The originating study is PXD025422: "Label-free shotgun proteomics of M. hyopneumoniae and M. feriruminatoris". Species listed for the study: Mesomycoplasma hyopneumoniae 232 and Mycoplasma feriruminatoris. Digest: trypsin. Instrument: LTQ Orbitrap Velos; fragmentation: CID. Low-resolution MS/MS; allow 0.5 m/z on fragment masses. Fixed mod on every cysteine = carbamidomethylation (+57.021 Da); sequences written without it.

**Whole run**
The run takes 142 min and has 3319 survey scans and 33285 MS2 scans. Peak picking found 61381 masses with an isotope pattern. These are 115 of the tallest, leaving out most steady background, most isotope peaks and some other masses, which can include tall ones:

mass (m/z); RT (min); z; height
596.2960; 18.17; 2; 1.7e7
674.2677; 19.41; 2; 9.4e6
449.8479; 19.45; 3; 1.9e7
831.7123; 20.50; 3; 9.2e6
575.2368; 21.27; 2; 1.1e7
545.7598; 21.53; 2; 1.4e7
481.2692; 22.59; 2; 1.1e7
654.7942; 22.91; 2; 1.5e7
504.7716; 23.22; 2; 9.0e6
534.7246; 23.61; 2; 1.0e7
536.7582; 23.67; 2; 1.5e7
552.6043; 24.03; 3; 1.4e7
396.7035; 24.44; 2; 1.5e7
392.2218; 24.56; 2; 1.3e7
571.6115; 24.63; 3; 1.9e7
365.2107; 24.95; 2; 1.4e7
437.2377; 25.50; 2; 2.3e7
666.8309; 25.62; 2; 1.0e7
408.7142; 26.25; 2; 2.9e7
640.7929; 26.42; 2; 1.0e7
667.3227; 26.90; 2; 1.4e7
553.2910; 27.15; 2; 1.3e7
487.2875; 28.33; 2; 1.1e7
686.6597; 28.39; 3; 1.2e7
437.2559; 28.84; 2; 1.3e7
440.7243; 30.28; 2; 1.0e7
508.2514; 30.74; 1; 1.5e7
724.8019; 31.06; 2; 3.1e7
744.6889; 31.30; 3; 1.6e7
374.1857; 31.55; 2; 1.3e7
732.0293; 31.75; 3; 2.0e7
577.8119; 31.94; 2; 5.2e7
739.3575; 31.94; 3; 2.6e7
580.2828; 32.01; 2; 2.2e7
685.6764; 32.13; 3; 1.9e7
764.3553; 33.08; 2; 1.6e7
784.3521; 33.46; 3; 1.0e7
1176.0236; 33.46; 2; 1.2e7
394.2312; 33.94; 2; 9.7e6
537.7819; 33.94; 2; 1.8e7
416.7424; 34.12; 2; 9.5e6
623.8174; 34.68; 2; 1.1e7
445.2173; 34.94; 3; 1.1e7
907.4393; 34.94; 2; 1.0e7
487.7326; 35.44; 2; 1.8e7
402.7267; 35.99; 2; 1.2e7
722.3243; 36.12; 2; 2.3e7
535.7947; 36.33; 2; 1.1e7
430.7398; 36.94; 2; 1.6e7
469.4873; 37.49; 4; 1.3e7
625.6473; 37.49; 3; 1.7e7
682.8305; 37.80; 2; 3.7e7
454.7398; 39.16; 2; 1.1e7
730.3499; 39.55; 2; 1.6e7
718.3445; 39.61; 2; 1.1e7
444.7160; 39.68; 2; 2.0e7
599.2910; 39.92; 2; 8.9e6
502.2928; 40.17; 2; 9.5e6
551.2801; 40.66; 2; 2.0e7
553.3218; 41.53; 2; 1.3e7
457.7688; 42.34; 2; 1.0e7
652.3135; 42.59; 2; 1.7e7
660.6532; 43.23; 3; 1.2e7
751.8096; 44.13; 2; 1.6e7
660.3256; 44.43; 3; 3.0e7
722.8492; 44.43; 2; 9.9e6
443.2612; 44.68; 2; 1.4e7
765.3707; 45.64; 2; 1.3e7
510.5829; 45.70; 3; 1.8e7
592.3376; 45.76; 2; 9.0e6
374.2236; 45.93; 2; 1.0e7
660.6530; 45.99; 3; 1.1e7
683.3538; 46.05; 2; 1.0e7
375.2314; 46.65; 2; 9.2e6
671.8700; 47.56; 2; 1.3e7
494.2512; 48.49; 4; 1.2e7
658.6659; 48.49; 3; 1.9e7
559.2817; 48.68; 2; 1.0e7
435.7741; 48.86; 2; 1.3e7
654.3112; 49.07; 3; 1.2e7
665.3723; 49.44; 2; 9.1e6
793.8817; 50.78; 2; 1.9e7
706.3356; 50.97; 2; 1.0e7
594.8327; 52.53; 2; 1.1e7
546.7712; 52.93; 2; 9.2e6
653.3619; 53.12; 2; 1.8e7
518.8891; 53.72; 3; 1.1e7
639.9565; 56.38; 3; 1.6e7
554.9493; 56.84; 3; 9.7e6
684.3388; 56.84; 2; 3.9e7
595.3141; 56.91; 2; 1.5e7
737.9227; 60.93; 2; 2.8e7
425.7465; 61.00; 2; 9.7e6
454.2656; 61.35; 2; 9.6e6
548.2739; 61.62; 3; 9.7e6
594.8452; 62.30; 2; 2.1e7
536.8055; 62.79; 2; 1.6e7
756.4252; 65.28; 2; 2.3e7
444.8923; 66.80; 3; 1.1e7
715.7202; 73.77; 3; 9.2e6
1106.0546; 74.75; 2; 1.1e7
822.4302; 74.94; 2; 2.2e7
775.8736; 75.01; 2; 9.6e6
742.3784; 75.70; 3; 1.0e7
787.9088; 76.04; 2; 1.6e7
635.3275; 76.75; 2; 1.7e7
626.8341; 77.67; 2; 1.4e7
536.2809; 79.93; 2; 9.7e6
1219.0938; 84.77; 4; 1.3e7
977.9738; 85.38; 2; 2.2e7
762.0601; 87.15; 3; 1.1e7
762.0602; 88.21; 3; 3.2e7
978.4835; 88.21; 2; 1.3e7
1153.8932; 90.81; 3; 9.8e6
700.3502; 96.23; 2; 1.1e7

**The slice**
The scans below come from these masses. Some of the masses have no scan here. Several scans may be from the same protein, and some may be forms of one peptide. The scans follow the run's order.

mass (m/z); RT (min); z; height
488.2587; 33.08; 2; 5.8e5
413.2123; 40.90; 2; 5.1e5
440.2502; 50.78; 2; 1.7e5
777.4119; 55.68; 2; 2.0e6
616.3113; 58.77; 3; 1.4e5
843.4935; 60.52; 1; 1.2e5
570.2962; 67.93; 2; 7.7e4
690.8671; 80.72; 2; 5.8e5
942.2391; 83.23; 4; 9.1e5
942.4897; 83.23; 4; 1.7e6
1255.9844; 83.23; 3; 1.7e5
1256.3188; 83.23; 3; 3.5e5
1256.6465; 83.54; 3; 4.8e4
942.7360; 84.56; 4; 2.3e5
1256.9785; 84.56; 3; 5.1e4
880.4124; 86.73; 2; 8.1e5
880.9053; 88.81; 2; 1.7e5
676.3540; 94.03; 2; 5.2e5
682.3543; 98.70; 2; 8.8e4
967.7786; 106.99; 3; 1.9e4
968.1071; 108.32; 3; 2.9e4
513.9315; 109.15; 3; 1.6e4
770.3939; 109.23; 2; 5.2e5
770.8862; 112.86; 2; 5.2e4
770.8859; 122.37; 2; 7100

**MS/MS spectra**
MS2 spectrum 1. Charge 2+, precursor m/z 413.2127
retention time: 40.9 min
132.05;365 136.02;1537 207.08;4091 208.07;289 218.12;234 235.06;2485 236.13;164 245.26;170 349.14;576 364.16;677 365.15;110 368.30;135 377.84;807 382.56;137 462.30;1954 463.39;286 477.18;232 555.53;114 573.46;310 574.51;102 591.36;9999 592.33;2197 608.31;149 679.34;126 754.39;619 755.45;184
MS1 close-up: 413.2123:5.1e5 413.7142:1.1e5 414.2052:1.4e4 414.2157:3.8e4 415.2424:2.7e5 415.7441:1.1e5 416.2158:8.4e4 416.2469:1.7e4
Top candidate: AYEIMAK
Confidence: 99%
Peak assignments:
- y2, 218.12
- y3, 349.14
- y4, 462.30
- y5, 591.36
- y6, 754.39
- y6++, 377.84
- b2, 235.06
- b3, 364.16
- b4, 477.18
- b5, 608.31
- b6, 679.34
- y5-H2O, 573.46
- a2, 207.08
- Y immonium, 136.02
- b3 M+1, 365.15
- y4 M+1, 463.39
- y5-H2O M+1, 574.51
- y5 M+1, 592.33
- y6 M+1, 755.45

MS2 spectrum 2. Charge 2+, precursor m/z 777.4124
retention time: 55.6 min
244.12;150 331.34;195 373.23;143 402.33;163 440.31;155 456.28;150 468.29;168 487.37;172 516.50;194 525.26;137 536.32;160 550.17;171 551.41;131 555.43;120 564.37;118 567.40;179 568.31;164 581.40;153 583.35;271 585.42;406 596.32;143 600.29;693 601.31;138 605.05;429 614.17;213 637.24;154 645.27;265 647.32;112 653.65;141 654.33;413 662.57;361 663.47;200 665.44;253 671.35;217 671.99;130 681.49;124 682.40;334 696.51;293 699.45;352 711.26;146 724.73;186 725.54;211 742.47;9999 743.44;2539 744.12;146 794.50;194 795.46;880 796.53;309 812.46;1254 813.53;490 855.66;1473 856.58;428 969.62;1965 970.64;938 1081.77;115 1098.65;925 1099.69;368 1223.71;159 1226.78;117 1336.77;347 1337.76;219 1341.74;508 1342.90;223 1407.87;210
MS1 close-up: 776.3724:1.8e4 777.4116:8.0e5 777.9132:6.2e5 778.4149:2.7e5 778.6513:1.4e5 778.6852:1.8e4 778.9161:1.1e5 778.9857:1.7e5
Top candidate: LVDQENLPENAIAK
Confidence: 99%
Peak assignments:
- y3, 331.34
- y4, 402.33
- y7, 742.47
- y8, 855.66
- y9, 969.62
- y10, 1098.65
- y11++, 614.17
- y12, 1341.74
- b5, 585.42
- b6, 699.45
- b7, 812.46
- b11, 1223.71
- b12, 1336.77
- b13, 1407.87
- y7-NH3, 725.54
- y11-H2O++, 605.05
- y12-H2O++, 662.57
- b6-NH3, 682.40
- b7-NH3, 795.46
- y7 M+1, 743.44
- b7-NH3 M+1, 796.53
- b7 M+1, 813.53
- y8 M+1, 856.58
- y9 M+1, 970.64
- y10 M+1, 1099.69
- b12 M+1, 1337.76
- y12 M+1, 1342.90

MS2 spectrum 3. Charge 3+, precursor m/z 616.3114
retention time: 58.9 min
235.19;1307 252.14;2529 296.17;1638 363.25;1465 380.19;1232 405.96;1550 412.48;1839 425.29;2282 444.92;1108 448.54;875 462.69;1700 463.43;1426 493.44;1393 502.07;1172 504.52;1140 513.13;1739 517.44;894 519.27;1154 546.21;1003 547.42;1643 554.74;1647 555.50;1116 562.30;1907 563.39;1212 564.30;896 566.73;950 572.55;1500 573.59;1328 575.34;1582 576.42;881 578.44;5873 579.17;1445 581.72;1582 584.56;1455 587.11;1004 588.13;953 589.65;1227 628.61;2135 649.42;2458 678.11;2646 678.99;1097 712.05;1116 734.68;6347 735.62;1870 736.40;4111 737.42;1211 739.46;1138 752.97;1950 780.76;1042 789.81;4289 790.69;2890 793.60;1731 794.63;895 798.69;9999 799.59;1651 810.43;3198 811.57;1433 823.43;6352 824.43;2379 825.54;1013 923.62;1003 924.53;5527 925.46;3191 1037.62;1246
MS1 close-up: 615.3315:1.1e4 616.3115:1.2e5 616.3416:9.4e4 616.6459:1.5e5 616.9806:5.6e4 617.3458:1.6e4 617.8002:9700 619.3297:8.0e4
Top candidate: NHQLVFALTSSSHYSR
Confidence: 99%
Peak assignments:
- y3, 425.29
- y4, 562.30
- y5, 649.42
- y6, 736.40
- y7, 823.43
- y8, 924.53
- y9, 1037.62
- y9++, 519.27
- y10++, 554.74
- y11++, 628.61
- y12++, 678.11
- y13++, 734.68
- y14++, 798.69
- y15+++, 578.44
- b2, 252.14
- b3, 380.19
- b6, 739.46
- b7, 810.43
- b7++, 405.96
- b8, 923.62
- b9++, 513.13
- b13++, 712.05
- b14++, 793.60
- b5-NH3, 575.34
- y8++ or b8++, 462.69
- y6 M+1, 737.42
- b7 M+1, 811.57
- y7 M+1, 824.43
- y8 M+1, 925.46

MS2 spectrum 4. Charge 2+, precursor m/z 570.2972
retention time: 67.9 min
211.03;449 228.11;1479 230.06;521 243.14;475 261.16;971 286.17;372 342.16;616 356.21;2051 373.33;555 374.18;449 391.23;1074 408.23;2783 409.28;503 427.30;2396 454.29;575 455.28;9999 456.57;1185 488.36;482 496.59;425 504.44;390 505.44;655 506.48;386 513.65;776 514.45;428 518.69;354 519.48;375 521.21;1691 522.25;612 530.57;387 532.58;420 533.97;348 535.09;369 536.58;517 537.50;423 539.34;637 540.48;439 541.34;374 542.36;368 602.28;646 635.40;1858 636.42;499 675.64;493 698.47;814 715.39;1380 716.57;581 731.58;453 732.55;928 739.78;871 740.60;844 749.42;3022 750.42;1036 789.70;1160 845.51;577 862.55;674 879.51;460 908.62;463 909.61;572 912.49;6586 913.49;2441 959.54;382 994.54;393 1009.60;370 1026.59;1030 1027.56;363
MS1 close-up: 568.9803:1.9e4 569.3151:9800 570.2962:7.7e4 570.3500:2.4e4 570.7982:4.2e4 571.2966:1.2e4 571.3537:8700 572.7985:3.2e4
Top candidate: LNYNNLFNK
Confidence: 99%
Peak assignments:
- y2, 261.16
- y3, 408.23
- y4, 521.21
- y5, 635.40
- y6, 749.42
- y7, 912.49
- y8, 1026.59
- b2, 228.11
- b3, 391.23
- b7, 879.51
- y2-H2O, 243.14
- y8-NH3, 1009.60
- b3-H2O, 373.33
- b5-NH3, 602.28
- b6-NH3, 715.39
- y3 M+1, 409.28
- y4 M+1, 522.25
- y5 M+1, 636.42
- b6-NH3 M+1, 716.57
- y6 M+1, 750.42
- y7 M+1, 913.49
- y8 M+1, 1027.56

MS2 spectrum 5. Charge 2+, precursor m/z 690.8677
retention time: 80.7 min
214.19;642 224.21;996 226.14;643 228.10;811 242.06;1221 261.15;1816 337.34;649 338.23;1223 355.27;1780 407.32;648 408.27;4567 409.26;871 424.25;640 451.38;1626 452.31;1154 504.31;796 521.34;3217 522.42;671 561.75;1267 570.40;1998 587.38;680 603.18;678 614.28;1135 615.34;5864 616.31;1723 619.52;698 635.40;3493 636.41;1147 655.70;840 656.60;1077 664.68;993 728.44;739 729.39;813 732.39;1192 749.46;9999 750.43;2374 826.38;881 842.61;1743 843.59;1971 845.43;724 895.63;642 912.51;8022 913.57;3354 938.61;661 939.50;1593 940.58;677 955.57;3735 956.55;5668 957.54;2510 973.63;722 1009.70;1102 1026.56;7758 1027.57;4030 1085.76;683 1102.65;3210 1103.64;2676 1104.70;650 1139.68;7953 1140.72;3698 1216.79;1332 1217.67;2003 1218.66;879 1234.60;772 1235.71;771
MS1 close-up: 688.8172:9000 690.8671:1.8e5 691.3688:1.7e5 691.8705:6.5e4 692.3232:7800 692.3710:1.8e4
Against scan 4, this peptide measures about 241.14 Da heavier. Recurring here: scan 4's y2, y3, y4, y5, y6, y7 and y8.
Top candidate: QLLNYNNLFNK
Confidence: 99%
Peak assignments:
- y2, 261.15
- y3, 408.27
- y4, 521.34
- y5, 635.40
- y6, 749.46
- y7, 912.51
- y8, 1026.56
- y9, 1139.68
- y9++, 570.40
- b2, 242.06
- b3, 355.27
- b8, 973.63
- b10, 1234.60
- y4-NH3, 504.31
- y6-NH3, 732.39
- b2-H2O, 224.21
- b3-H2O, 337.34
- b3-NH3, 338.23
- b4-H2O, 451.38
- b5-H2O, 614.28
- b5-NH3, 615.34
- b6-H2O, 728.44
- b6-NH3, 729.39
- b8-H2O, 955.57
- b8-NH3, 956.55
- b9-H2O, 1102.65
- b10-NH3, 1217.67
- a2, 214.19
- y3 M+1, 409.26
- y4 M+1, 522.42
- b5-NH3 M+1, 616.31
- y5 M+1, 636.41
- y6 M+1, 750.43
- y7 M+1, 913.57
- b8-NH3 M+1, 957.54
- y8 M+1, 1027.57
- y9 M+1, 1140.72
- b10-NH3 M+1, 1218.66

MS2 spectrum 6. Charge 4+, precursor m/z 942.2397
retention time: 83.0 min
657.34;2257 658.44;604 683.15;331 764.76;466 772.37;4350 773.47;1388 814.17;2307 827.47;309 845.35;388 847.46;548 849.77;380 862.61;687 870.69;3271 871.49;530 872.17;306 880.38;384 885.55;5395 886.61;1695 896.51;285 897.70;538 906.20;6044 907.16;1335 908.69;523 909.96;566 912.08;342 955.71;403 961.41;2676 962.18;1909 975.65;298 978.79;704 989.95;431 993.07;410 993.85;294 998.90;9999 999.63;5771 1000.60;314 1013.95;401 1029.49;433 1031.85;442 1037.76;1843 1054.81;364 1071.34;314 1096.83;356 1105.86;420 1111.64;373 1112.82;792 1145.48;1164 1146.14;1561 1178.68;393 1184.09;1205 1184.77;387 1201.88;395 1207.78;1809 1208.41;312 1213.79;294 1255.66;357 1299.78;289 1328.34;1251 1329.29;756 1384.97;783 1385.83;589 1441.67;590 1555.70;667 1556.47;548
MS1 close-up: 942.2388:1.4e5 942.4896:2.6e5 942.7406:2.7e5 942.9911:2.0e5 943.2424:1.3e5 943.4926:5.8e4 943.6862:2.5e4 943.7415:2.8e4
Top candidate: VHQILDNKPGYVYVLAPNSTSENDIILDPQVDAK
Confidence: 99%
Peak assignments:
- y6, 657.34
- y7, 772.37
- y8, 885.55
- y10, 1111.64
- b14++, 814.17
- b15++, 870.69
- b16++, 906.20
- b20++, 1105.86
- b22++, 1213.79
- b24++, 1328.34
- b25++, 1384.97
- b26+++, 961.41
- b31+++, 1145.48
- b32+++, 1184.09
- b33+++, 1207.78
- b27+++ or y9, 998.90
- y6 M+1, 658.44
- y7 M+1, 773.47
- y8 M+1, 886.61

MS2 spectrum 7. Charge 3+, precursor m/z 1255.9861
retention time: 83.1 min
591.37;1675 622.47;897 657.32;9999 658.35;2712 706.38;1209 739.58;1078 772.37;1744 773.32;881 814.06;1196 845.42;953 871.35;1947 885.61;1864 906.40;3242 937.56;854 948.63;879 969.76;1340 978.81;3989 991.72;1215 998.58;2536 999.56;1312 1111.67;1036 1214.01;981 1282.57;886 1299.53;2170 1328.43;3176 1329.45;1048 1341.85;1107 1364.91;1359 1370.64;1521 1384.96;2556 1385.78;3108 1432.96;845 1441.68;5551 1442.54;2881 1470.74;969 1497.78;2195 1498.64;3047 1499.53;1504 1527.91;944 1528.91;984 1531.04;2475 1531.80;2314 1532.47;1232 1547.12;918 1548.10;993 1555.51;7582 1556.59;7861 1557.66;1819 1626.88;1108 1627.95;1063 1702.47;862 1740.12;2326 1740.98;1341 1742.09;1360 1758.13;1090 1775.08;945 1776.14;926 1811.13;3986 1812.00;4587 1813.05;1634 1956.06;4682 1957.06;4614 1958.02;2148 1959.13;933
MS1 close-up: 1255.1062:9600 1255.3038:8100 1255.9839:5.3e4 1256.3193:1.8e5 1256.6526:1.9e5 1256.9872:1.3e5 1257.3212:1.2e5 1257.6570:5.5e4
The same neutral mass as scan 6, at another charge and at about the same time. The peaks in common include scan 6's b16++, b22++, b24++, b25++, y6, y7, y8 and y10.
Top candidate: VHQILDNKPGYVYVLAPNSTSENDIILDPQVDAK
Confidence: 90%
Peak assignments:
- y6, 657.32
- y7, 772.37
- y8, 885.61
- y9, 998.58
- y10, 1111.67
- y18, 1956.06
- y18++, 978.81
- y28++, 1531.04
- b5, 591.37
- b6, 706.38
- b8, 948.63
- b12, 1364.91
- b13, 1527.91
- b14, 1626.88
- b14++, 814.06
- b15, 1740.12
- b16, 1811.13
- b16++, 906.40
- b22++, 1214.01
- b24++, 1328.43
- b25++, 1384.96
- b26++, 1441.68
- b27++, 1497.78
- b28++, 1555.51
- b32++, 1775.08
- y18-H2O++, 969.76
- y6 M+1, 658.35
- y7 M+1, 773.32
- y9 M+1, 999.56
- b13 M+1, 1528.91
- b14 M+1, 1627.95
- b15 M+1, 1740.98
- b16 M+1, 1812.00
- y18 M+1, 1957.06

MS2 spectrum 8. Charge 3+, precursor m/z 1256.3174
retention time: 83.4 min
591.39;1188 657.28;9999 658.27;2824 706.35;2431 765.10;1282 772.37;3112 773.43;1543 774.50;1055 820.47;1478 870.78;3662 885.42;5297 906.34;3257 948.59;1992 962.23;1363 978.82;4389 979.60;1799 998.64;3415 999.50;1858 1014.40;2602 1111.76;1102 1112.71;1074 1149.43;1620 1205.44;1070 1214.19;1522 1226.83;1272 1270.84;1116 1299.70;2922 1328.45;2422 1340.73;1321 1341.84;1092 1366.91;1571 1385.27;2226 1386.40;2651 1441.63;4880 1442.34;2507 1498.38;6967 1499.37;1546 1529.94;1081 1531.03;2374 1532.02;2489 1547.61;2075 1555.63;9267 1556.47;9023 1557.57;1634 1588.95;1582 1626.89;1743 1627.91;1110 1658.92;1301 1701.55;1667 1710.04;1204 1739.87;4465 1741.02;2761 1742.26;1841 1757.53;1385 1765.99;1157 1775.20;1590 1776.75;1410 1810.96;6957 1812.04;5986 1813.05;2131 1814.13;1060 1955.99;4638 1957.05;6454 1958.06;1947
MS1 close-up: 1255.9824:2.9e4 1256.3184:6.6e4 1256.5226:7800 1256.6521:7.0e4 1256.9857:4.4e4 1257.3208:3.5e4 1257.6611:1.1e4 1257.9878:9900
Top candidate: VHQILDNKPGYVYVLAPN[Deamidated]STSENDIILDPQVDAK
Confidence: 25%
Lower-ranked matches: VHQILDN[Deamidated]KPGYVYVLAPNSTSENDIILDPQVDAK, 25%; VHQILDNKPGYVYVLAPNSTSEN[Deamidated]DIILDPQVDAK, 10%
Peak assignments under the best match:
- y6, 657.28
- y7, 772.37
- y8, 885.42
- y9, 998.64
- y12, 1340.73
- y18, 1957.05
- y18++, 978.82
- y19++, 1014.40
- y29++, 1588.95
- y32++, 1765.99
- b5, 591.39
- b6, 706.35
- b7, 820.47
- b8, 948.59
- b14, 1626.89
- b15, 1739.87
- b15++, 870.78
- b16++, 906.34
- b21++, 1149.43
- b22++, 1214.19
- b25++, 1385.27
- b26++, 1441.63
- b27++, 1498.38
- b28++, 1555.63
- y21-H2O++ or y10, 1111.76
- b16 or b33++, 1810.96
- y6 M+1, 658.27
- y7 M+1, 773.43
- y9 M+1, 999.50
- y12 M+1, 1341.84
- b14 M+1, 1627.91
- b15 M+1, 1741.02
- y18 M+1, 1958.06

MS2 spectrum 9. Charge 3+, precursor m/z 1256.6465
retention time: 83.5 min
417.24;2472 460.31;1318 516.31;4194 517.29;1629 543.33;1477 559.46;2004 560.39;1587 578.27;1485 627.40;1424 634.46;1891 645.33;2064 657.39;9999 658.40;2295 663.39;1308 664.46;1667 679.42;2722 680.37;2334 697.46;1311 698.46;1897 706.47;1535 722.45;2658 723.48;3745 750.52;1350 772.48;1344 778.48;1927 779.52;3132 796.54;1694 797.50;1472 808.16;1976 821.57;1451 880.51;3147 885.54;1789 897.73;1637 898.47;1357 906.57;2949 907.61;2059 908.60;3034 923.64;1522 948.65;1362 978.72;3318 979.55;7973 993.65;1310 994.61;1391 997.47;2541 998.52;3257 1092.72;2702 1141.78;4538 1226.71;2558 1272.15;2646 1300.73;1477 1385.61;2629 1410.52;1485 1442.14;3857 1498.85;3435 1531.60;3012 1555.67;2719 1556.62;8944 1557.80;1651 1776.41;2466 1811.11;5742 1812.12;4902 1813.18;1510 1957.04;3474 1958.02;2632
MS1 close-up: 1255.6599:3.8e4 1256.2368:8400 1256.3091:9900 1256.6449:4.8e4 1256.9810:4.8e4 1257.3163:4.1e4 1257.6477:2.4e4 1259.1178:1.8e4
Top candidate: VHQILDN[Deamidated]KPGYVYVLAPNSTSEN[Deamidated]DIILDPQVDAK
Confidence: 40%
Lower-ranked matches: VHQILDNKPGYVYVLAPN[Deamidated]STSEN[Deamidated]DIILDPQVDAK, 30%
Peak assignments under the best match:
- y6, 657.39
- y7, 772.48
- y8, 885.54
- y9, 998.52
- y11, 1226.71
- y14++, 779.52
- y18, 1957.04
- y18++, 978.72
- y26++, 1410.52
- y28++, 1531.60
- b6, 706.47
- b7, 821.57
- b16++, 906.57
- b25++, 1385.61
- b26++, 1442.14
- b27++, 1498.85
- b28++, 1556.62
- b33++, 1811.11
- b4-H2O, 460.31
- y5-NH3 or b10-H2O++, 543.33
- y6 M+1, 658.40
- y18 M+1, 1958.02

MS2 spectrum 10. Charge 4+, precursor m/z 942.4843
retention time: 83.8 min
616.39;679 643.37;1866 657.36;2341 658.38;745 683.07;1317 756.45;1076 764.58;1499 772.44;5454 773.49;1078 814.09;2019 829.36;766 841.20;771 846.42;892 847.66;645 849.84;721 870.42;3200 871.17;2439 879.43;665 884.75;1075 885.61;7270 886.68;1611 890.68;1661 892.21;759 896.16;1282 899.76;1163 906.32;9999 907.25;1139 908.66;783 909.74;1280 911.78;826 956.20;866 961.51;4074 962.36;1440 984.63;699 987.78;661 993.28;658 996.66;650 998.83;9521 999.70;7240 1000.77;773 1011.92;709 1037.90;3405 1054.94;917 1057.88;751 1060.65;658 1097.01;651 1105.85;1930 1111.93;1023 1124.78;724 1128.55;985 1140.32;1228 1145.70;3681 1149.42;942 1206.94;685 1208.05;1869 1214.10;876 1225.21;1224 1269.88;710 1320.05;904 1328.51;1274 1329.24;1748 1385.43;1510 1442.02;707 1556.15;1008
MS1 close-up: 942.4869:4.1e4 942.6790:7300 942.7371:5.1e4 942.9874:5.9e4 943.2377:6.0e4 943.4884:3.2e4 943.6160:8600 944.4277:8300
Compared with scan 7, this peptide measures about 0.97 Da heavier. The peaks in common include that scan's b16++, b22++, b25++, b26++, y6, y7, y8 and y9.
Top candidate: VHQILDNKPGYVYVLAPN[Deamidated]STSENDIILDPQVDAK
Confidence: 60%
Lower-ranked matches: VHQILDN[Deamidated]KPGYVYVLAPNSTSENDIILDPQVDAK, 15%; VHQILDNKPGYVYVLAPNSTSEN[Deamidated]DIILDPQVDAK, 10%
Peak assignments under the best match:
- y6, 657.36
- y7, 772.44
- y8, 885.61
- y9, 998.83
- b12++, 683.07
- b13++, 764.58
- b14++, 814.09
- b15++, 870.42
- b16++, 906.32
- b22++, 1214.10
- b25++, 1385.43
- b26++, 1442.02
- b28++, 1556.15
- b28+++, 1037.90
- b31+++, 1145.70
- b33+++, 1208.05
- y10 or y21-H2O++, 1111.93
- y6 M+1, 658.38
- y7 M+1, 773.49
- y8 M+1, 886.68
- y9 M+1, 999.70

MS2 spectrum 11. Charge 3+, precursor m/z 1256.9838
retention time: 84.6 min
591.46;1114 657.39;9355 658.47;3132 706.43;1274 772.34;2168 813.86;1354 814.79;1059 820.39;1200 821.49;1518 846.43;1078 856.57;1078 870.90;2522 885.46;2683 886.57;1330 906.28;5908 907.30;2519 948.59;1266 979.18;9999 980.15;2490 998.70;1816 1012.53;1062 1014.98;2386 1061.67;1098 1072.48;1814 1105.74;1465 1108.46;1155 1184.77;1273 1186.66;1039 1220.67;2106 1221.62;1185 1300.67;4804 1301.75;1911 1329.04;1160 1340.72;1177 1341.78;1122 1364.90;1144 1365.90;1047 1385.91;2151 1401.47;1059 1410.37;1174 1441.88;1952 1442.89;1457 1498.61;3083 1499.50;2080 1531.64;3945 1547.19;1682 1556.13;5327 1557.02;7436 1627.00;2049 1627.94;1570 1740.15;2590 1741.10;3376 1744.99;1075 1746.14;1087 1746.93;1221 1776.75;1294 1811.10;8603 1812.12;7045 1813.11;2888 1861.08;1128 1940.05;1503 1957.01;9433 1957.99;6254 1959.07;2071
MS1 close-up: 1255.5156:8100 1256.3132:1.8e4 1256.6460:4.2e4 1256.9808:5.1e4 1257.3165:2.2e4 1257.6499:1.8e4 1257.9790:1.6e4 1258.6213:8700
Top candidate: VHQILDNKPGYVYVLAPN[Deamidated]STSENDIILDPQVDAK with an M+2 precursor
Confidence: 70%
Lower-ranked matches: VHQILDNKPGYVYVLAPNSTSEN[Deamidated]DIILDPQVDAK with an M+2 precursor, 15%
Peak assignments under the best match:
- y6, 657.39
- y7, 772.34
- y8, 885.46
- y9, 998.70
- y12, 1340.72
- y14, 1557.02
- y16, 1744.99
- y18, 1957.01
- y18++, 979.18
- y19++, 1014.98
- y26++, 1410.37
- y28++, 1531.64
- b5, 591.46
- b6, 706.43
- b7, 820.39
- b8, 948.59
- b12, 1364.90
- b14, 1627.00
- b15, 1740.15
- b15++, 870.90
- b16++, 906.28
- b18++, 1012.53
- b24++, 1329.04
- b26++, 1441.88
- b27++, 1498.61
- b28++, 1556.13
- y26-H2O++, 1401.47
- b16 or b33++, 1811.10
- y6 M+1, 658.47
- y8 M+1, 886.57
- y12 M+1, 1341.78
- b12 M+1, 1365.90
- b14 M+1, 1627.94
- b15 M+1, 1741.10
- y16 M+1, 1746.14
- y18 M+1, 1957.99

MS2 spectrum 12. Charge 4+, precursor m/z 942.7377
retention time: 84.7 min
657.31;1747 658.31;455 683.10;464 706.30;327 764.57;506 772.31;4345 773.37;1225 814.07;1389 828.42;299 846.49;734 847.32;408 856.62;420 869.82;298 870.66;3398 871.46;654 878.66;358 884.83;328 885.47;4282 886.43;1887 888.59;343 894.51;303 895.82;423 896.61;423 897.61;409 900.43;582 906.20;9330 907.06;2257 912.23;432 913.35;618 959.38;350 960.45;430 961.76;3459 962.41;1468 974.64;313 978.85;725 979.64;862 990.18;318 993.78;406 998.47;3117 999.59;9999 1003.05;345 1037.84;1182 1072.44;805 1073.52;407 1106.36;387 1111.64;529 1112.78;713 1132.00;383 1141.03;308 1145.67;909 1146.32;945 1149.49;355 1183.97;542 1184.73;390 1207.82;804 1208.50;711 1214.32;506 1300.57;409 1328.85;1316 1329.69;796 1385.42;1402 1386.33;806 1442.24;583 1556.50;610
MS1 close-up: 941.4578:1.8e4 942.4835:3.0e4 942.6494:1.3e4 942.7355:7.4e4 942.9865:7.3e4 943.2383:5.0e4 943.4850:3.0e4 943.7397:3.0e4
Top candidate: VHQILDNKPGYVYVLAPNSTSEN[Deamidated]DIILDPQVDAK with an M+1 precursor
Confidence: 45%
Lower-ranked matches: VHQILDNKPGYVYVLAPN[Deamidated]STSEN[Deamidated]DIILDPQVDAK, 20%; VHQILDN[Deamidated]KPGYVYVLAPNSTSENDIILDPQVDAK with an M+1 precursor, 15%
Peak assignments under the best match:
- y6, 657.31
- y7, 772.31
- y8, 885.47
- y9, 998.47
- y10, 1111.64
- y18++, 978.85
- b6, 706.30
- b14++, 814.07
- b15++, 870.66
- b16++, 906.20
- b24++, 1328.85
- b25++, 1385.42
- b26+++, 961.76
- b27+++, 999.59
- b28+++, 1037.84
- b31+++, 1145.67
- b33+++, 1207.82
- y6 M+1, 658.31
- y7 M+1, 773.37
- y8 M+1, 886.43

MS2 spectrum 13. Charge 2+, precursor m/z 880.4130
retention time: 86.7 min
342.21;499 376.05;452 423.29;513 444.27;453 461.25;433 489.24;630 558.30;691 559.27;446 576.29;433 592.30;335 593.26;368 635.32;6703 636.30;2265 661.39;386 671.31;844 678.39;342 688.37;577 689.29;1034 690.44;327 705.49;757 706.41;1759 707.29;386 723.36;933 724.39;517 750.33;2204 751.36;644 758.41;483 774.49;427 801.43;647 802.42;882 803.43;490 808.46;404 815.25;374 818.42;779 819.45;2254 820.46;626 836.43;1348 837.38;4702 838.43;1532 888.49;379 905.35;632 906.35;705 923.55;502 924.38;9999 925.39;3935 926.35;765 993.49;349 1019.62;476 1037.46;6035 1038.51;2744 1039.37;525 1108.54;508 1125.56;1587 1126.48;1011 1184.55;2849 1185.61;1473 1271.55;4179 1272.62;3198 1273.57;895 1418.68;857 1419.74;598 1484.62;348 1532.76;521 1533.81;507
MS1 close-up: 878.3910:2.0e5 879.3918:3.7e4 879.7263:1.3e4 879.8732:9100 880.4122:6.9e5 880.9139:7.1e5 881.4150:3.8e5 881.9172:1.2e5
Top candidate: INNFSFLSSDPDFEK
Confidence: 99%
Peak assignments:
- y3, 423.29
- y5, 635.32
- y6, 750.33
- y7, 837.38
- y8, 924.38
- y9, 1037.46
- y10, 1184.55
- y11, 1271.55
- y12, 1418.68
- y13, 1532.76
- b3, 342.21
- b4, 489.24
- b5, 576.29
- b6, 723.36
- b7, 836.43
- b8, 923.55
- b10, 1125.56
- b13, 1484.62
- y9-H2O, 1019.62
- b5-H2O, 558.30
- b6-H2O, 705.49
- b6-NH3, 706.41
- b7-H2O, 818.42
- b7-NH3, 819.45
- b9-NH3, 993.49
- b10-NH3, 1108.54
- a4, 461.25
- a7, 808.46
- b6-NH3 M+1, 707.29
- b6 M+1, 724.39
- y6 M+1, 751.36
- b7-NH3 M+1, 820.46
- y7 M+1, 838.43
- y8 M+1, 925.39
- y9 M+1, 1038.51
- b10 M+1, 1126.48
- y10 M+1, 1185.61
- y11 M+1, 1272.62
- y12 M+1, 1419.74
- y13 M+1, 1533.81

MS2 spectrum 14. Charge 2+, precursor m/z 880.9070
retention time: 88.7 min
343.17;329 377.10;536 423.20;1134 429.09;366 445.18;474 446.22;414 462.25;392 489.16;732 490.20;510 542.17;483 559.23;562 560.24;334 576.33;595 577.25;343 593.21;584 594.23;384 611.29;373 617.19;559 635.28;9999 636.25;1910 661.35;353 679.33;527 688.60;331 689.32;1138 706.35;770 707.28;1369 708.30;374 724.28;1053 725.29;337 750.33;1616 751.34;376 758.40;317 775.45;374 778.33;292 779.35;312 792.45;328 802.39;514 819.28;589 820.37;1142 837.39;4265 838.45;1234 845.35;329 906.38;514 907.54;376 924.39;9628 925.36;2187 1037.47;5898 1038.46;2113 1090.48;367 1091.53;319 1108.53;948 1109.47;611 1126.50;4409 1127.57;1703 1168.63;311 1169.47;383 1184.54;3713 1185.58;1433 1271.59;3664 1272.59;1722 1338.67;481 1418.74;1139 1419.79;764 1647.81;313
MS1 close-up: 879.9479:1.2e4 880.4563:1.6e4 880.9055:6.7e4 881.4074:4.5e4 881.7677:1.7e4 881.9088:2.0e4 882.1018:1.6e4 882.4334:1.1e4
Against scan 13, the neutral mass is about 0.99 Da heavier. Recurring here: scan 13's y5, y6, y7, y8, y9, y10, y11 and y12.
Top candidate: IN[Deamidated]NFSFLSSDPDFEK
Confidence: 60%
Lower-ranked matches: INN[Deamidated]FSFLSSDPDFEK, 35%
Peak assignments under the best match:
- y3, 423.20
- y5, 635.28
- y6, 750.33
- y7, 837.39
- y8, 924.39
- y9, 1037.47
- y10, 1184.54
- y11, 1271.59
- y12, 1418.74
- y14, 1647.81
- b3, 343.17
- b4, 490.20
- b5, 577.25
- b6, 724.28
- b10, 1126.50
- b12, 1338.67
- y5-H2O, 617.19
- b5-H2O, 559.23
- b6-H2O, 706.35
- b6-NH3, 707.28
- b10-H2O, 1108.53
- a4, 462.25
- b7-NH3 or y7-NH3, 820.37
- y5 M+1, 636.25
- b6-NH3 M+1, 708.30
- b6 M+1, 725.29
- y6 M+1, 751.34
- y7 M+1, 838.45
- y8 M+1, 925.36
- y9 M+1, 1038.46
- b10 M+1, 1127.57
- y10 M+1, 1185.58
- y11 M+1, 1272.59
- y12 M+1, 1419.79

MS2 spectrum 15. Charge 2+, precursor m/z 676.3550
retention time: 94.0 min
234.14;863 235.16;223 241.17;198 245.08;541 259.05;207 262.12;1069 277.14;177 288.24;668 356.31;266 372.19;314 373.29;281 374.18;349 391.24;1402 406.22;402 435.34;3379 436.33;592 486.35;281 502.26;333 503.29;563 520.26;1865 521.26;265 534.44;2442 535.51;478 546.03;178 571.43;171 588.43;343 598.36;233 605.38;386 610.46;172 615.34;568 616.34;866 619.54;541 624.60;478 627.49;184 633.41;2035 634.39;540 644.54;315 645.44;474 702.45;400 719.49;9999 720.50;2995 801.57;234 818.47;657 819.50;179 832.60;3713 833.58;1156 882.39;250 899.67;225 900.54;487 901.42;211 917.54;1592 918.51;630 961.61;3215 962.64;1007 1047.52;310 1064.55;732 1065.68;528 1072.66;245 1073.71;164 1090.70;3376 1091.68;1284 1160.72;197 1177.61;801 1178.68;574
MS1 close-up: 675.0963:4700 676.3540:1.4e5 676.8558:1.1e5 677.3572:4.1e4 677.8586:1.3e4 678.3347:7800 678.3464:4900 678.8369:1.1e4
Top candidate: NFEELGQVFLR
Confidence: 99%
Peak assignments:
- y2, 288.24
- y3, 435.34
- y4, 534.44
- y6, 719.49
- y7, 832.60
- y8, 961.61
- y9, 1090.70
- y10++, 619.54
- b2, 262.12
- b3, 391.24
- b4, 520.26
- b5, 633.41
- b7, 818.47
- b8, 917.54
- b9, 1064.55
- b10, 1177.61
- y5-NH3, 645.44
- y6-NH3, 702.45
- y9-H2O, 1072.66
- b2-NH3, 245.08
- b3-NH3, 374.18
- b4-H2O, 502.26
- b4-NH3, 503.29
- b5-H2O, 615.34
- b5-NH3, 616.34
- b8-NH3, 900.54
- b9-NH3, 1047.52
- b10-NH3, 1160.72
- a2, 234.14
- a5, 605.38
- y3 M+1, 436.33
- b4 M+1, 521.26
- y4 M+1, 535.51
- b5 M+1, 634.39
- y6 M+1, 720.50
- b7 M+1, 819.50
- y7 M+1, 833.58
- b8-NH3 M+1, 901.42
- b8 M+1, 918.51
- y8 M+1, 962.64
- b9 M+1, 1065.68
- y9 M+1, 1091.68
- b10 M+1, 1178.68

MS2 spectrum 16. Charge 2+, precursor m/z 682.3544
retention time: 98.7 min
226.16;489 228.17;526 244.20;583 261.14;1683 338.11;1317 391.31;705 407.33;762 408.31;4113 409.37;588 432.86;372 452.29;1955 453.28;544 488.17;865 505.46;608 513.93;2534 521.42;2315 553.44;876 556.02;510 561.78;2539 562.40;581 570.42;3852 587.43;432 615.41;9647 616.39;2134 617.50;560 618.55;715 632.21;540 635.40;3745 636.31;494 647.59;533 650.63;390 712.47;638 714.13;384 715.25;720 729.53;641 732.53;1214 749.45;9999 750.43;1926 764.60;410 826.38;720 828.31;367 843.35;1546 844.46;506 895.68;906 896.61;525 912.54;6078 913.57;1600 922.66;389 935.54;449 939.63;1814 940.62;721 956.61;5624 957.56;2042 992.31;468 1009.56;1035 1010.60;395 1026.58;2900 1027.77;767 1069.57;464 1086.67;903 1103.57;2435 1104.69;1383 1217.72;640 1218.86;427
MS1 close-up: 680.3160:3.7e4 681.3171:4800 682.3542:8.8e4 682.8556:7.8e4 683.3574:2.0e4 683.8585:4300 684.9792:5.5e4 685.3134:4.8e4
Against scan 5, this peptide measures about 17.03 Da lighter. Recurring here: scan 5's y2, y3, y4, y5, y6, y7, y8 and y9++. Shifted by that mass: scan 5's b3 to 338.11, b8 to 956.61, b10 to 1217.72.
Top candidate: [Gln->pyro-Glu]-QLLNYNNLFNK
Confidence: 99%
Peak assignments:
- y2, 261.14
- y3, 408.31
- y4, 521.42
- y5, 635.40
- y6, 749.45
- y7, 912.54
- y8, 1026.58
- y8++, 513.93
- y9++, 570.42
- b3, 338.11
- b4, 452.29
- b5, 615.41
- b6, 729.53
- b7, 843.35
- b8, 956.61
- b9, 1103.57
- b10, 1217.72
- y2-NH3, 244.20
- y3-NH3, 391.31
- y8-NH3, 1009.56
- b6-NH3, 712.47
- b7-NH3, 826.38
- a5, 587.43
- y3 M+1, 409.37
- b4 M+1, 453.28
- b5 M+1, 616.39
- y5 M+1, 636.31
- y6 M+1, 750.43
- b7 M+1, 844.46
- y7 M+1, 913.57
- b8 M+1, 957.56
- y8-NH3 M+1, 1010.60
- y8 M+1, 1027.77
- b9 M+1, 1104.69
- b10 M+1, 1218.86

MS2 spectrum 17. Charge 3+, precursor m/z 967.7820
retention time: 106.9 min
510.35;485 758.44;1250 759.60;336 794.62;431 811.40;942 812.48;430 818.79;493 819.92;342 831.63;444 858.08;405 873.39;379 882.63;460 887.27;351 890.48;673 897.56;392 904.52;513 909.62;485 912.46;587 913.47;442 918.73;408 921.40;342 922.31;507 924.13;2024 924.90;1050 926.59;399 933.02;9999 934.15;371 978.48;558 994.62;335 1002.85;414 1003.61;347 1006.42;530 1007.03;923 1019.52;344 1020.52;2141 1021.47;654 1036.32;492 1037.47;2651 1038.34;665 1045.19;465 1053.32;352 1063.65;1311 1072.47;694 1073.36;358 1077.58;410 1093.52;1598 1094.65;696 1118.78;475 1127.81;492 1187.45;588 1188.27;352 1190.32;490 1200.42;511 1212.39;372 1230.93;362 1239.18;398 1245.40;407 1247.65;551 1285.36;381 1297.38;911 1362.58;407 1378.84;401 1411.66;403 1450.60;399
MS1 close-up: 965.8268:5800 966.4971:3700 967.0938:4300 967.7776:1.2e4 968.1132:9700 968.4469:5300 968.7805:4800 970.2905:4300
Top candidate: IWGQYQNFPLDQNGFDGYTFSFEK
Confidence: 99%
Peak assignments:
- y4, 510.35
- y6, 758.44
- y7, 921.40
- y8, 978.48
- y9, 1093.52
- y12, 1411.66
- y16++, 933.02
- b7, 890.48
- b8, 1037.47
- b10, 1247.65
- b11, 1362.58
- b18++, 1072.47
- y16-H2O++, 924.13
- b7-NH3, 873.39
- b8-H2O, 1019.52
- b8-NH3, 1020.52
- y18++ or b18-H2O++, 1063.65
- y6 M+1, 759.60
- b8-NH3 M+1, 1021.47
- b8 M+1, 1038.34
- y9 M+1, 1094.65

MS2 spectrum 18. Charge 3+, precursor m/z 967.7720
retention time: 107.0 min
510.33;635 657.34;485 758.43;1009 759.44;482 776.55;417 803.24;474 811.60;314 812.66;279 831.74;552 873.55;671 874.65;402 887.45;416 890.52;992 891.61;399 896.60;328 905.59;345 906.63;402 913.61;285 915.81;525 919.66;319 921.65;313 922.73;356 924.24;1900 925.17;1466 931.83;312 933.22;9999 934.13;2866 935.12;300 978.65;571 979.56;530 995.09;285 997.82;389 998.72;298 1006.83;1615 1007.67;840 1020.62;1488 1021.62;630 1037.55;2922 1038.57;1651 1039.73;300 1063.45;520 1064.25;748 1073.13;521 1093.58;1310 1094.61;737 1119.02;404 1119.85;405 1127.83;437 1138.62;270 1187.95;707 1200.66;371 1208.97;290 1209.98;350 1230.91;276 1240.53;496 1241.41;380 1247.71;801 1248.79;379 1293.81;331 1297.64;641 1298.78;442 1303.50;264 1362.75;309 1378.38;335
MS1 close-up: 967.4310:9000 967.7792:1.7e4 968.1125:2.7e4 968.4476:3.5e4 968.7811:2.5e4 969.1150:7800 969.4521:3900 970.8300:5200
The same precursor as scan 17 and at about the same time. Recurring here: scan 17's b10, b11, y4, y6, y7, y8, y9 and y16++.
Top candidate: IWGQYQNFPLDQNGFDGYTFSFEK
Confidence: 90%
Peak assignments:
- y4, 510.33
- y5, 657.34
- y6, 758.43
- y7, 921.65
- y8, 978.65
- y9, 1093.58
- y10, 1240.53
- y11, 1297.64
- y16++, 933.22
- y17++, 1006.83
- b6, 776.55
- b7, 890.52
- b8, 1037.55
- b10, 1247.71
- b11, 1362.75
- y16-H2O++, 924.24
- b8-NH3, 1020.62
- b7 M+1, 891.61
- b8-NH3 M+1, 1021.62
- b8 M+1, 1038.57
- y9 M+1, 1094.61
- y10 M+1, 1241.41
- b10 M+1, 1248.79
- y11 M+1, 1298.78

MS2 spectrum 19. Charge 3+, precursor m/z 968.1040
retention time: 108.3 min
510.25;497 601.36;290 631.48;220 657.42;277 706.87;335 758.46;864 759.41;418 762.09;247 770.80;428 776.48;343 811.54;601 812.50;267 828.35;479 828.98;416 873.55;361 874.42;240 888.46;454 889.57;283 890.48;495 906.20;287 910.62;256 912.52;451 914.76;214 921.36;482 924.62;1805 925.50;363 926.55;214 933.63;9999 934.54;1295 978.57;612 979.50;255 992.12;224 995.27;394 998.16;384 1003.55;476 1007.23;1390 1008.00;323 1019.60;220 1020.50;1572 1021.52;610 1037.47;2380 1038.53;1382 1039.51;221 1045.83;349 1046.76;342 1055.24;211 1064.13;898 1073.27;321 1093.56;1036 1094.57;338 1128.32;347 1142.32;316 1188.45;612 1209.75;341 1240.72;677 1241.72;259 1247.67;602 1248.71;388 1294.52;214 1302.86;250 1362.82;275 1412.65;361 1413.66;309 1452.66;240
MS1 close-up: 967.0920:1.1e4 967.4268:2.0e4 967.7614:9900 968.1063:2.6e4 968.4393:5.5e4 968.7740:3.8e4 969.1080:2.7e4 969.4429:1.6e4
Compared with scan 17, this peptide measures about 0.97 Da heavier. Shared peaks include that scan's b8, b10, b11, y4, y6, y7, y8 and y9.
Top candidate: IWGQYQNFPLDQN[Deamidated]GFDGYTFSFEK
Confidence: 90%
Peak assignments:
- y4, 510.25
- y5, 657.42
- y6, 758.46
- y7, 921.36
- y8, 978.57
- y9, 1093.56
- y12, 1412.65
- y12++, 706.87
- y16++, 933.63
- y17++, 1007.23
- y20++, 1209.75
- b6, 776.48
- b7, 890.48
- b8, 1037.47
- b10, 1247.67
- b11, 1362.82
- y16-H2O++, 924.62
- b8-H2O, 1019.60
- b8-NH3, 1020.50
- y18++ or b18-H2O++, 1064.13
- y8 M+1, 979.50
- b8-NH3 M+1, 1021.52
- b8 M+1, 1038.53
- y9 M+1, 1094.57
- b10 M+1, 1248.71
- y12 M+1, 1413.66

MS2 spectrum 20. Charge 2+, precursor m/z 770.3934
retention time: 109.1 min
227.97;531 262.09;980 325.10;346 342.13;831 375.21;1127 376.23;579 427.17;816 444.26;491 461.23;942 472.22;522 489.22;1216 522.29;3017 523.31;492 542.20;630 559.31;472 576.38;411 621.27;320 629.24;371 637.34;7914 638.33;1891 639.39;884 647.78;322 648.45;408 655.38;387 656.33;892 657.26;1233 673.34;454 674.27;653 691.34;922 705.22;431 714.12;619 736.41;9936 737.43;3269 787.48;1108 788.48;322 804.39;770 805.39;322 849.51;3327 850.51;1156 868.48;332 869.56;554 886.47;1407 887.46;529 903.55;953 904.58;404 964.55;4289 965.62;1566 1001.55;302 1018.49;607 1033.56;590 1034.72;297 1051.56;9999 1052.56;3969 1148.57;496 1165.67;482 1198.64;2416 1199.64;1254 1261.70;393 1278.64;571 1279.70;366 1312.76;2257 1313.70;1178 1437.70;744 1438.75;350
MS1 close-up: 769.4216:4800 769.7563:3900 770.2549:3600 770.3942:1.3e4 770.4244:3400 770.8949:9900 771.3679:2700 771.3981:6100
Top candidate: LNNFSDIVDFLSR
Confidence: 99%
Peak assignments:
- y2, 262.09
- y3, 375.21
- y4, 522.29
- y5, 637.34
- y6, 736.41
- y7, 849.51
- y8, 964.55
- y9, 1051.56
- y10, 1198.64
- y11, 1312.76
- y11++, 657.26
- y12++, 714.12
- b3, 342.13
- b4, 489.22
- b5, 576.38
- b6, 691.34
- b7, 804.39
- b8, 903.55
- b9, 1018.49
- b10, 1165.67
- b11, 1278.64
- y9-H2O, 1033.56
- b3-NH3, 325.10
- b4-NH3, 472.22
- b5-NH3, 559.31
- b6-H2O, 673.34
- b6-NH3, 674.27
- b7-NH3, 787.48
- b8-NH3, 886.47
- b9-NH3, 1001.55
- b10-NH3, 1148.57
- b11-NH3, 1261.70
- a4, 461.23
- y4 M+1, 523.31
- y5 M+1, 638.33
- y6 M+1, 737.43
- b7-NH3 M+1, 788.48
- b7 M+1, 805.39
- y7 M+1, 850.51
- b8-NH3 M+1, 887.46
- b8 M+1, 904.58
- y8 M+1, 965.62
- y9-H2O M+1, 1034.72
- y9 M+1, 1052.56
- y10 M+1, 1199.64
- b11 M+1, 1279.70
- y11 M+1, 1313.70

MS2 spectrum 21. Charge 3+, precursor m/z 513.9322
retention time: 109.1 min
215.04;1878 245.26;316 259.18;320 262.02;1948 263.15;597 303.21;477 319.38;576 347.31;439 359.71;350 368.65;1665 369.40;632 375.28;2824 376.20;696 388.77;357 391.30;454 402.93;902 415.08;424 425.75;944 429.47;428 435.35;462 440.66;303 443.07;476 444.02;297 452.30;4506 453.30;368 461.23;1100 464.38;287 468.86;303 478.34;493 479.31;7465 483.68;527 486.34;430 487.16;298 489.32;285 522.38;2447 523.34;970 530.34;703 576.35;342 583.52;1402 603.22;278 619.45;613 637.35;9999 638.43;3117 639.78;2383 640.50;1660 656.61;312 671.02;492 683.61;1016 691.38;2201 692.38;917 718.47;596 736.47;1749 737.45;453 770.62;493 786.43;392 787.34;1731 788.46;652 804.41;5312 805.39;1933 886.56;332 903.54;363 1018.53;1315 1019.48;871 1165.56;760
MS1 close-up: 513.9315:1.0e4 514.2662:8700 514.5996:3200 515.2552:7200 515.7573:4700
The same neutral mass as scan 20, at another charge and at about the same time. Shared peaks include that scan's b7, b8, b9, b10, y3, y4, y5 and y6.
Top candidate: LNNFSDIVDFLSR
Confidence: 99%
Peak assignments:
- y3, 375.28
- y4, 522.38
- y5, 637.35
- y6, 736.47
- y6++, 368.65
- b4, 489.32
- b5, 576.35
- b6, 691.38
- b7, 804.41
- b7++, 402.93
- b8, 903.54
- b8++, 452.30
- b9, 1018.53
- b10, 1165.56
- b10++, 583.52
- b11++, 639.78
- b12++, 683.61
- y5-H2O, 619.45
- y6-H2O, 718.47
- b7-H2O, 786.43
- a4, 461.23
- y4++ or y2, 262.02
- y3 M+1, 376.20
- y4 M+1, 523.34
- y5 M+1, 638.43
- b6 M+1, 692.38
- y6 M+1, 737.45
- b7 M+1, 805.39
- b9 M+1, 1019.48

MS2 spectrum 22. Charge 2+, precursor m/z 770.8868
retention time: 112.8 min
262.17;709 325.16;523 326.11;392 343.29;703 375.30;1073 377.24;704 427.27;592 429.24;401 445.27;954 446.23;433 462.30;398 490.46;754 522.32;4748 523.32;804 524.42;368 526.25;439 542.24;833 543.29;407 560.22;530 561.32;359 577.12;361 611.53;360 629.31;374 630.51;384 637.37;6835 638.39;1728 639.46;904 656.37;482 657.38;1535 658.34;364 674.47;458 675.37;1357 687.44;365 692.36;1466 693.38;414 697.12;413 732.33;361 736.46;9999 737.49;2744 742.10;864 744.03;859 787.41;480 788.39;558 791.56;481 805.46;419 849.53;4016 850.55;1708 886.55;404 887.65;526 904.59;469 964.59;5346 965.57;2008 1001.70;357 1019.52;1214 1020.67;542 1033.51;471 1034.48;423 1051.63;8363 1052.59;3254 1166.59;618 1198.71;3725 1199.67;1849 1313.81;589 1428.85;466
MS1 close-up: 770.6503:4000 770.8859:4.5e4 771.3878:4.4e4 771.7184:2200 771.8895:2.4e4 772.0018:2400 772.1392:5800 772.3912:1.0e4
Relative to scan 21, the neutral mass is about 0.98 Da heavier. Recurring here: that scan's y3, y4, y5 and y6.
Top candidate: LNN[Deamidated]FSDIVDFLSR
Confidence: 90%
Lower-ranked matches: LN[Deamidated]NFSDIVDFLSR, 5%
Peak assignments under the best match:
- y2, 262.17
- y3, 375.30
- y4, 522.32
- y5, 637.37
- y6, 736.46
- y7, 849.53
- y8, 964.59
- y9, 1051.63
- y9++, 526.25
- y10, 1198.71
- y11, 1313.81
- y11++, 657.38
- b3, 343.29
- b6, 692.36
- b7, 805.46
- b8, 904.59
- b9, 1019.52
- b10, 1166.59
- y9-H2O, 1033.51
- b3-H2O, 325.16
- b5-NH3, 560.22
- b6-H2O, 674.47
- b6-NH3, 675.37
- b7-H2O, 787.41
- b7-NH3, 788.39
- b8-H2O, 886.55
- a4, 462.30
- y4 M+1, 523.32
- y5 M+1, 638.39
- b6 M+1, 693.38
- y6 M+1, 737.49
- y7 M+1, 850.55
- y8 M+1, 965.57
- b9 M+1, 1020.67
- y9 M+1, 1052.59
- y10 M+1, 1199.67

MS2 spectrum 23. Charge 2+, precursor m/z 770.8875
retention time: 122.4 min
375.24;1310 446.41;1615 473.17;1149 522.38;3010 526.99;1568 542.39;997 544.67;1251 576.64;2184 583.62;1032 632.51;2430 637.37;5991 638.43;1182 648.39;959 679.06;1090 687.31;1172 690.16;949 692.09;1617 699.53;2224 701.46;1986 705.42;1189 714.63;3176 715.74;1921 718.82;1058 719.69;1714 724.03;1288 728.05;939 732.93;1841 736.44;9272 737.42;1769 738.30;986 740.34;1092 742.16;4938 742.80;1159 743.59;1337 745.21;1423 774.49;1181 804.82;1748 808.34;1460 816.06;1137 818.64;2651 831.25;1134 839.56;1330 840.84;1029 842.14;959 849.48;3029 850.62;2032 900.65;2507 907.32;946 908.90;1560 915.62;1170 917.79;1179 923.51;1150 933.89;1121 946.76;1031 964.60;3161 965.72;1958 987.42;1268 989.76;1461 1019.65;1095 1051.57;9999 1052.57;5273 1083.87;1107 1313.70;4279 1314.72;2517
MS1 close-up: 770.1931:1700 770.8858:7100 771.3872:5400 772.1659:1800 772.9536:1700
Same precursor as scan 22, but 10 min later. Shared peaks include scan 22's y3, y4, y5, y6, y7, y8, y9 and y11.
Top candidate: LNN[Deamidated]FSDIVDFLSR
Confidence: 75%
Lower-ranked matches: LN[Deamidated]NFSDIVDFLSR, 20%
Peak assignments under the best match:
- y3, 375.24
- y4, 522.38
- y5, 637.37
- y6, 736.44
- y7, 849.48
- y8, 964.60
- y9, 1051.57
- y11, 1313.70
- y12++, 714.63
- b9, 1019.65
- b4-NH3, 473.17
- y5 M+1, 638.43
- y6 M+1, 737.42
- y7 M+1, 850.62
- y8 M+1, 965.72
- y9 M+1, 1052.57
- y11 M+1, 1314.72

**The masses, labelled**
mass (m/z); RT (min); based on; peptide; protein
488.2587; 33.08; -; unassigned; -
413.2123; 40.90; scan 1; AYEIMAK; mhp377
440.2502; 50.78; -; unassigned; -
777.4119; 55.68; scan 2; LVDQENLPENAIAK; mhp377
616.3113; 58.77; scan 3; NHQLVFALTSSSHYSR; mhp377
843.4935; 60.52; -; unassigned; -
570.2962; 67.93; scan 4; LNYNNLFNK; mhp377
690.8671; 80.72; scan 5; QLLNYNNLFNK; mhp377
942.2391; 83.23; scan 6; VHQILDNKPGYVYVLAPNSTSENDIILDPQVDAK; mhp377
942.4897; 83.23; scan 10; VHQILDNKPGYVYVLAPN[Deamidated]STSENDIILDPQVDAK (uncertain); mhp377, if the peptide is right
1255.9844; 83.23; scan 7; VHQILDNKPGYVYVLAPNSTSENDIILDPQVDAK; mhp377
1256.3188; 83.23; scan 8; VHQILDNKPGYVYVLAPN[Deamidated]STSENDIILDPQVDAK (only a guess); mhp377, if the peptide is right
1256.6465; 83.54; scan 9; VHQILDN[Deamidated]KPGYVYVLAPNSTSEN[Deamidated]DIILDPQVDAK (only a guess); mhp377, if the peptide is right
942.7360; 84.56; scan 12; VHQILDNKPGYVYVLAPNSTSEN[Deamidated]DIILDPQVDAK with an M+1 precursor (only a guess); mhp377, if the peptide is right
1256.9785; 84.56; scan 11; VHQILDNKPGYVYVLAPN[Deamidated]STSENDIILDPQVDAK with an M+2 precursor (uncertain); mhp377
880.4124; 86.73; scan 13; INNFSFLSSDPDFEK; mhp377
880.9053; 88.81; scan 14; IN[Deamidated]NFSFLSSDPDFEK (site uncertain); mhp377
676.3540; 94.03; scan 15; NFEELGQVFLR; mhp377
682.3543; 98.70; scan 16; [Gln->pyro-Glu]-QLLNYNNLFNK; mhp377
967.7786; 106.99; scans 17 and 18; IWGQYQNFPLDQNGFDGYTFSFEK; mhp377
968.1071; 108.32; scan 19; IWGQYQNFPLDQN[Deamidated]GFDGYTFSFEK; mhp377
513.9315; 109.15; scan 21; LNNFSDIVDFLSR; mhp377
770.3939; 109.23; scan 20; LNNFSDIVDFLSR; mhp377
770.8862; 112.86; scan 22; LNN[Deamidated]FSDIVDFLSR (site uncertain); mhp377
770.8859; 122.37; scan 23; LNN[Deamidated]FSDIVDFLSR (site uncertain); mhp377

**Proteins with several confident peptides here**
- Scans 1, 2, 3, 4, 5, 6, 7, 11, 13, 14, 15, 16, 17, 18, 19, 20, 21, 22 and 23: 10 peptides of Lipoprotein (mhp377, Q600S7, Mesomycoplasma hyopneumoniae). These scans cover residues 242-278, 332-342, 353-359, 380-406, 427-474 and 489-503 of its 737 residues. Scans 8, 9, 10 and 12 may belong here too.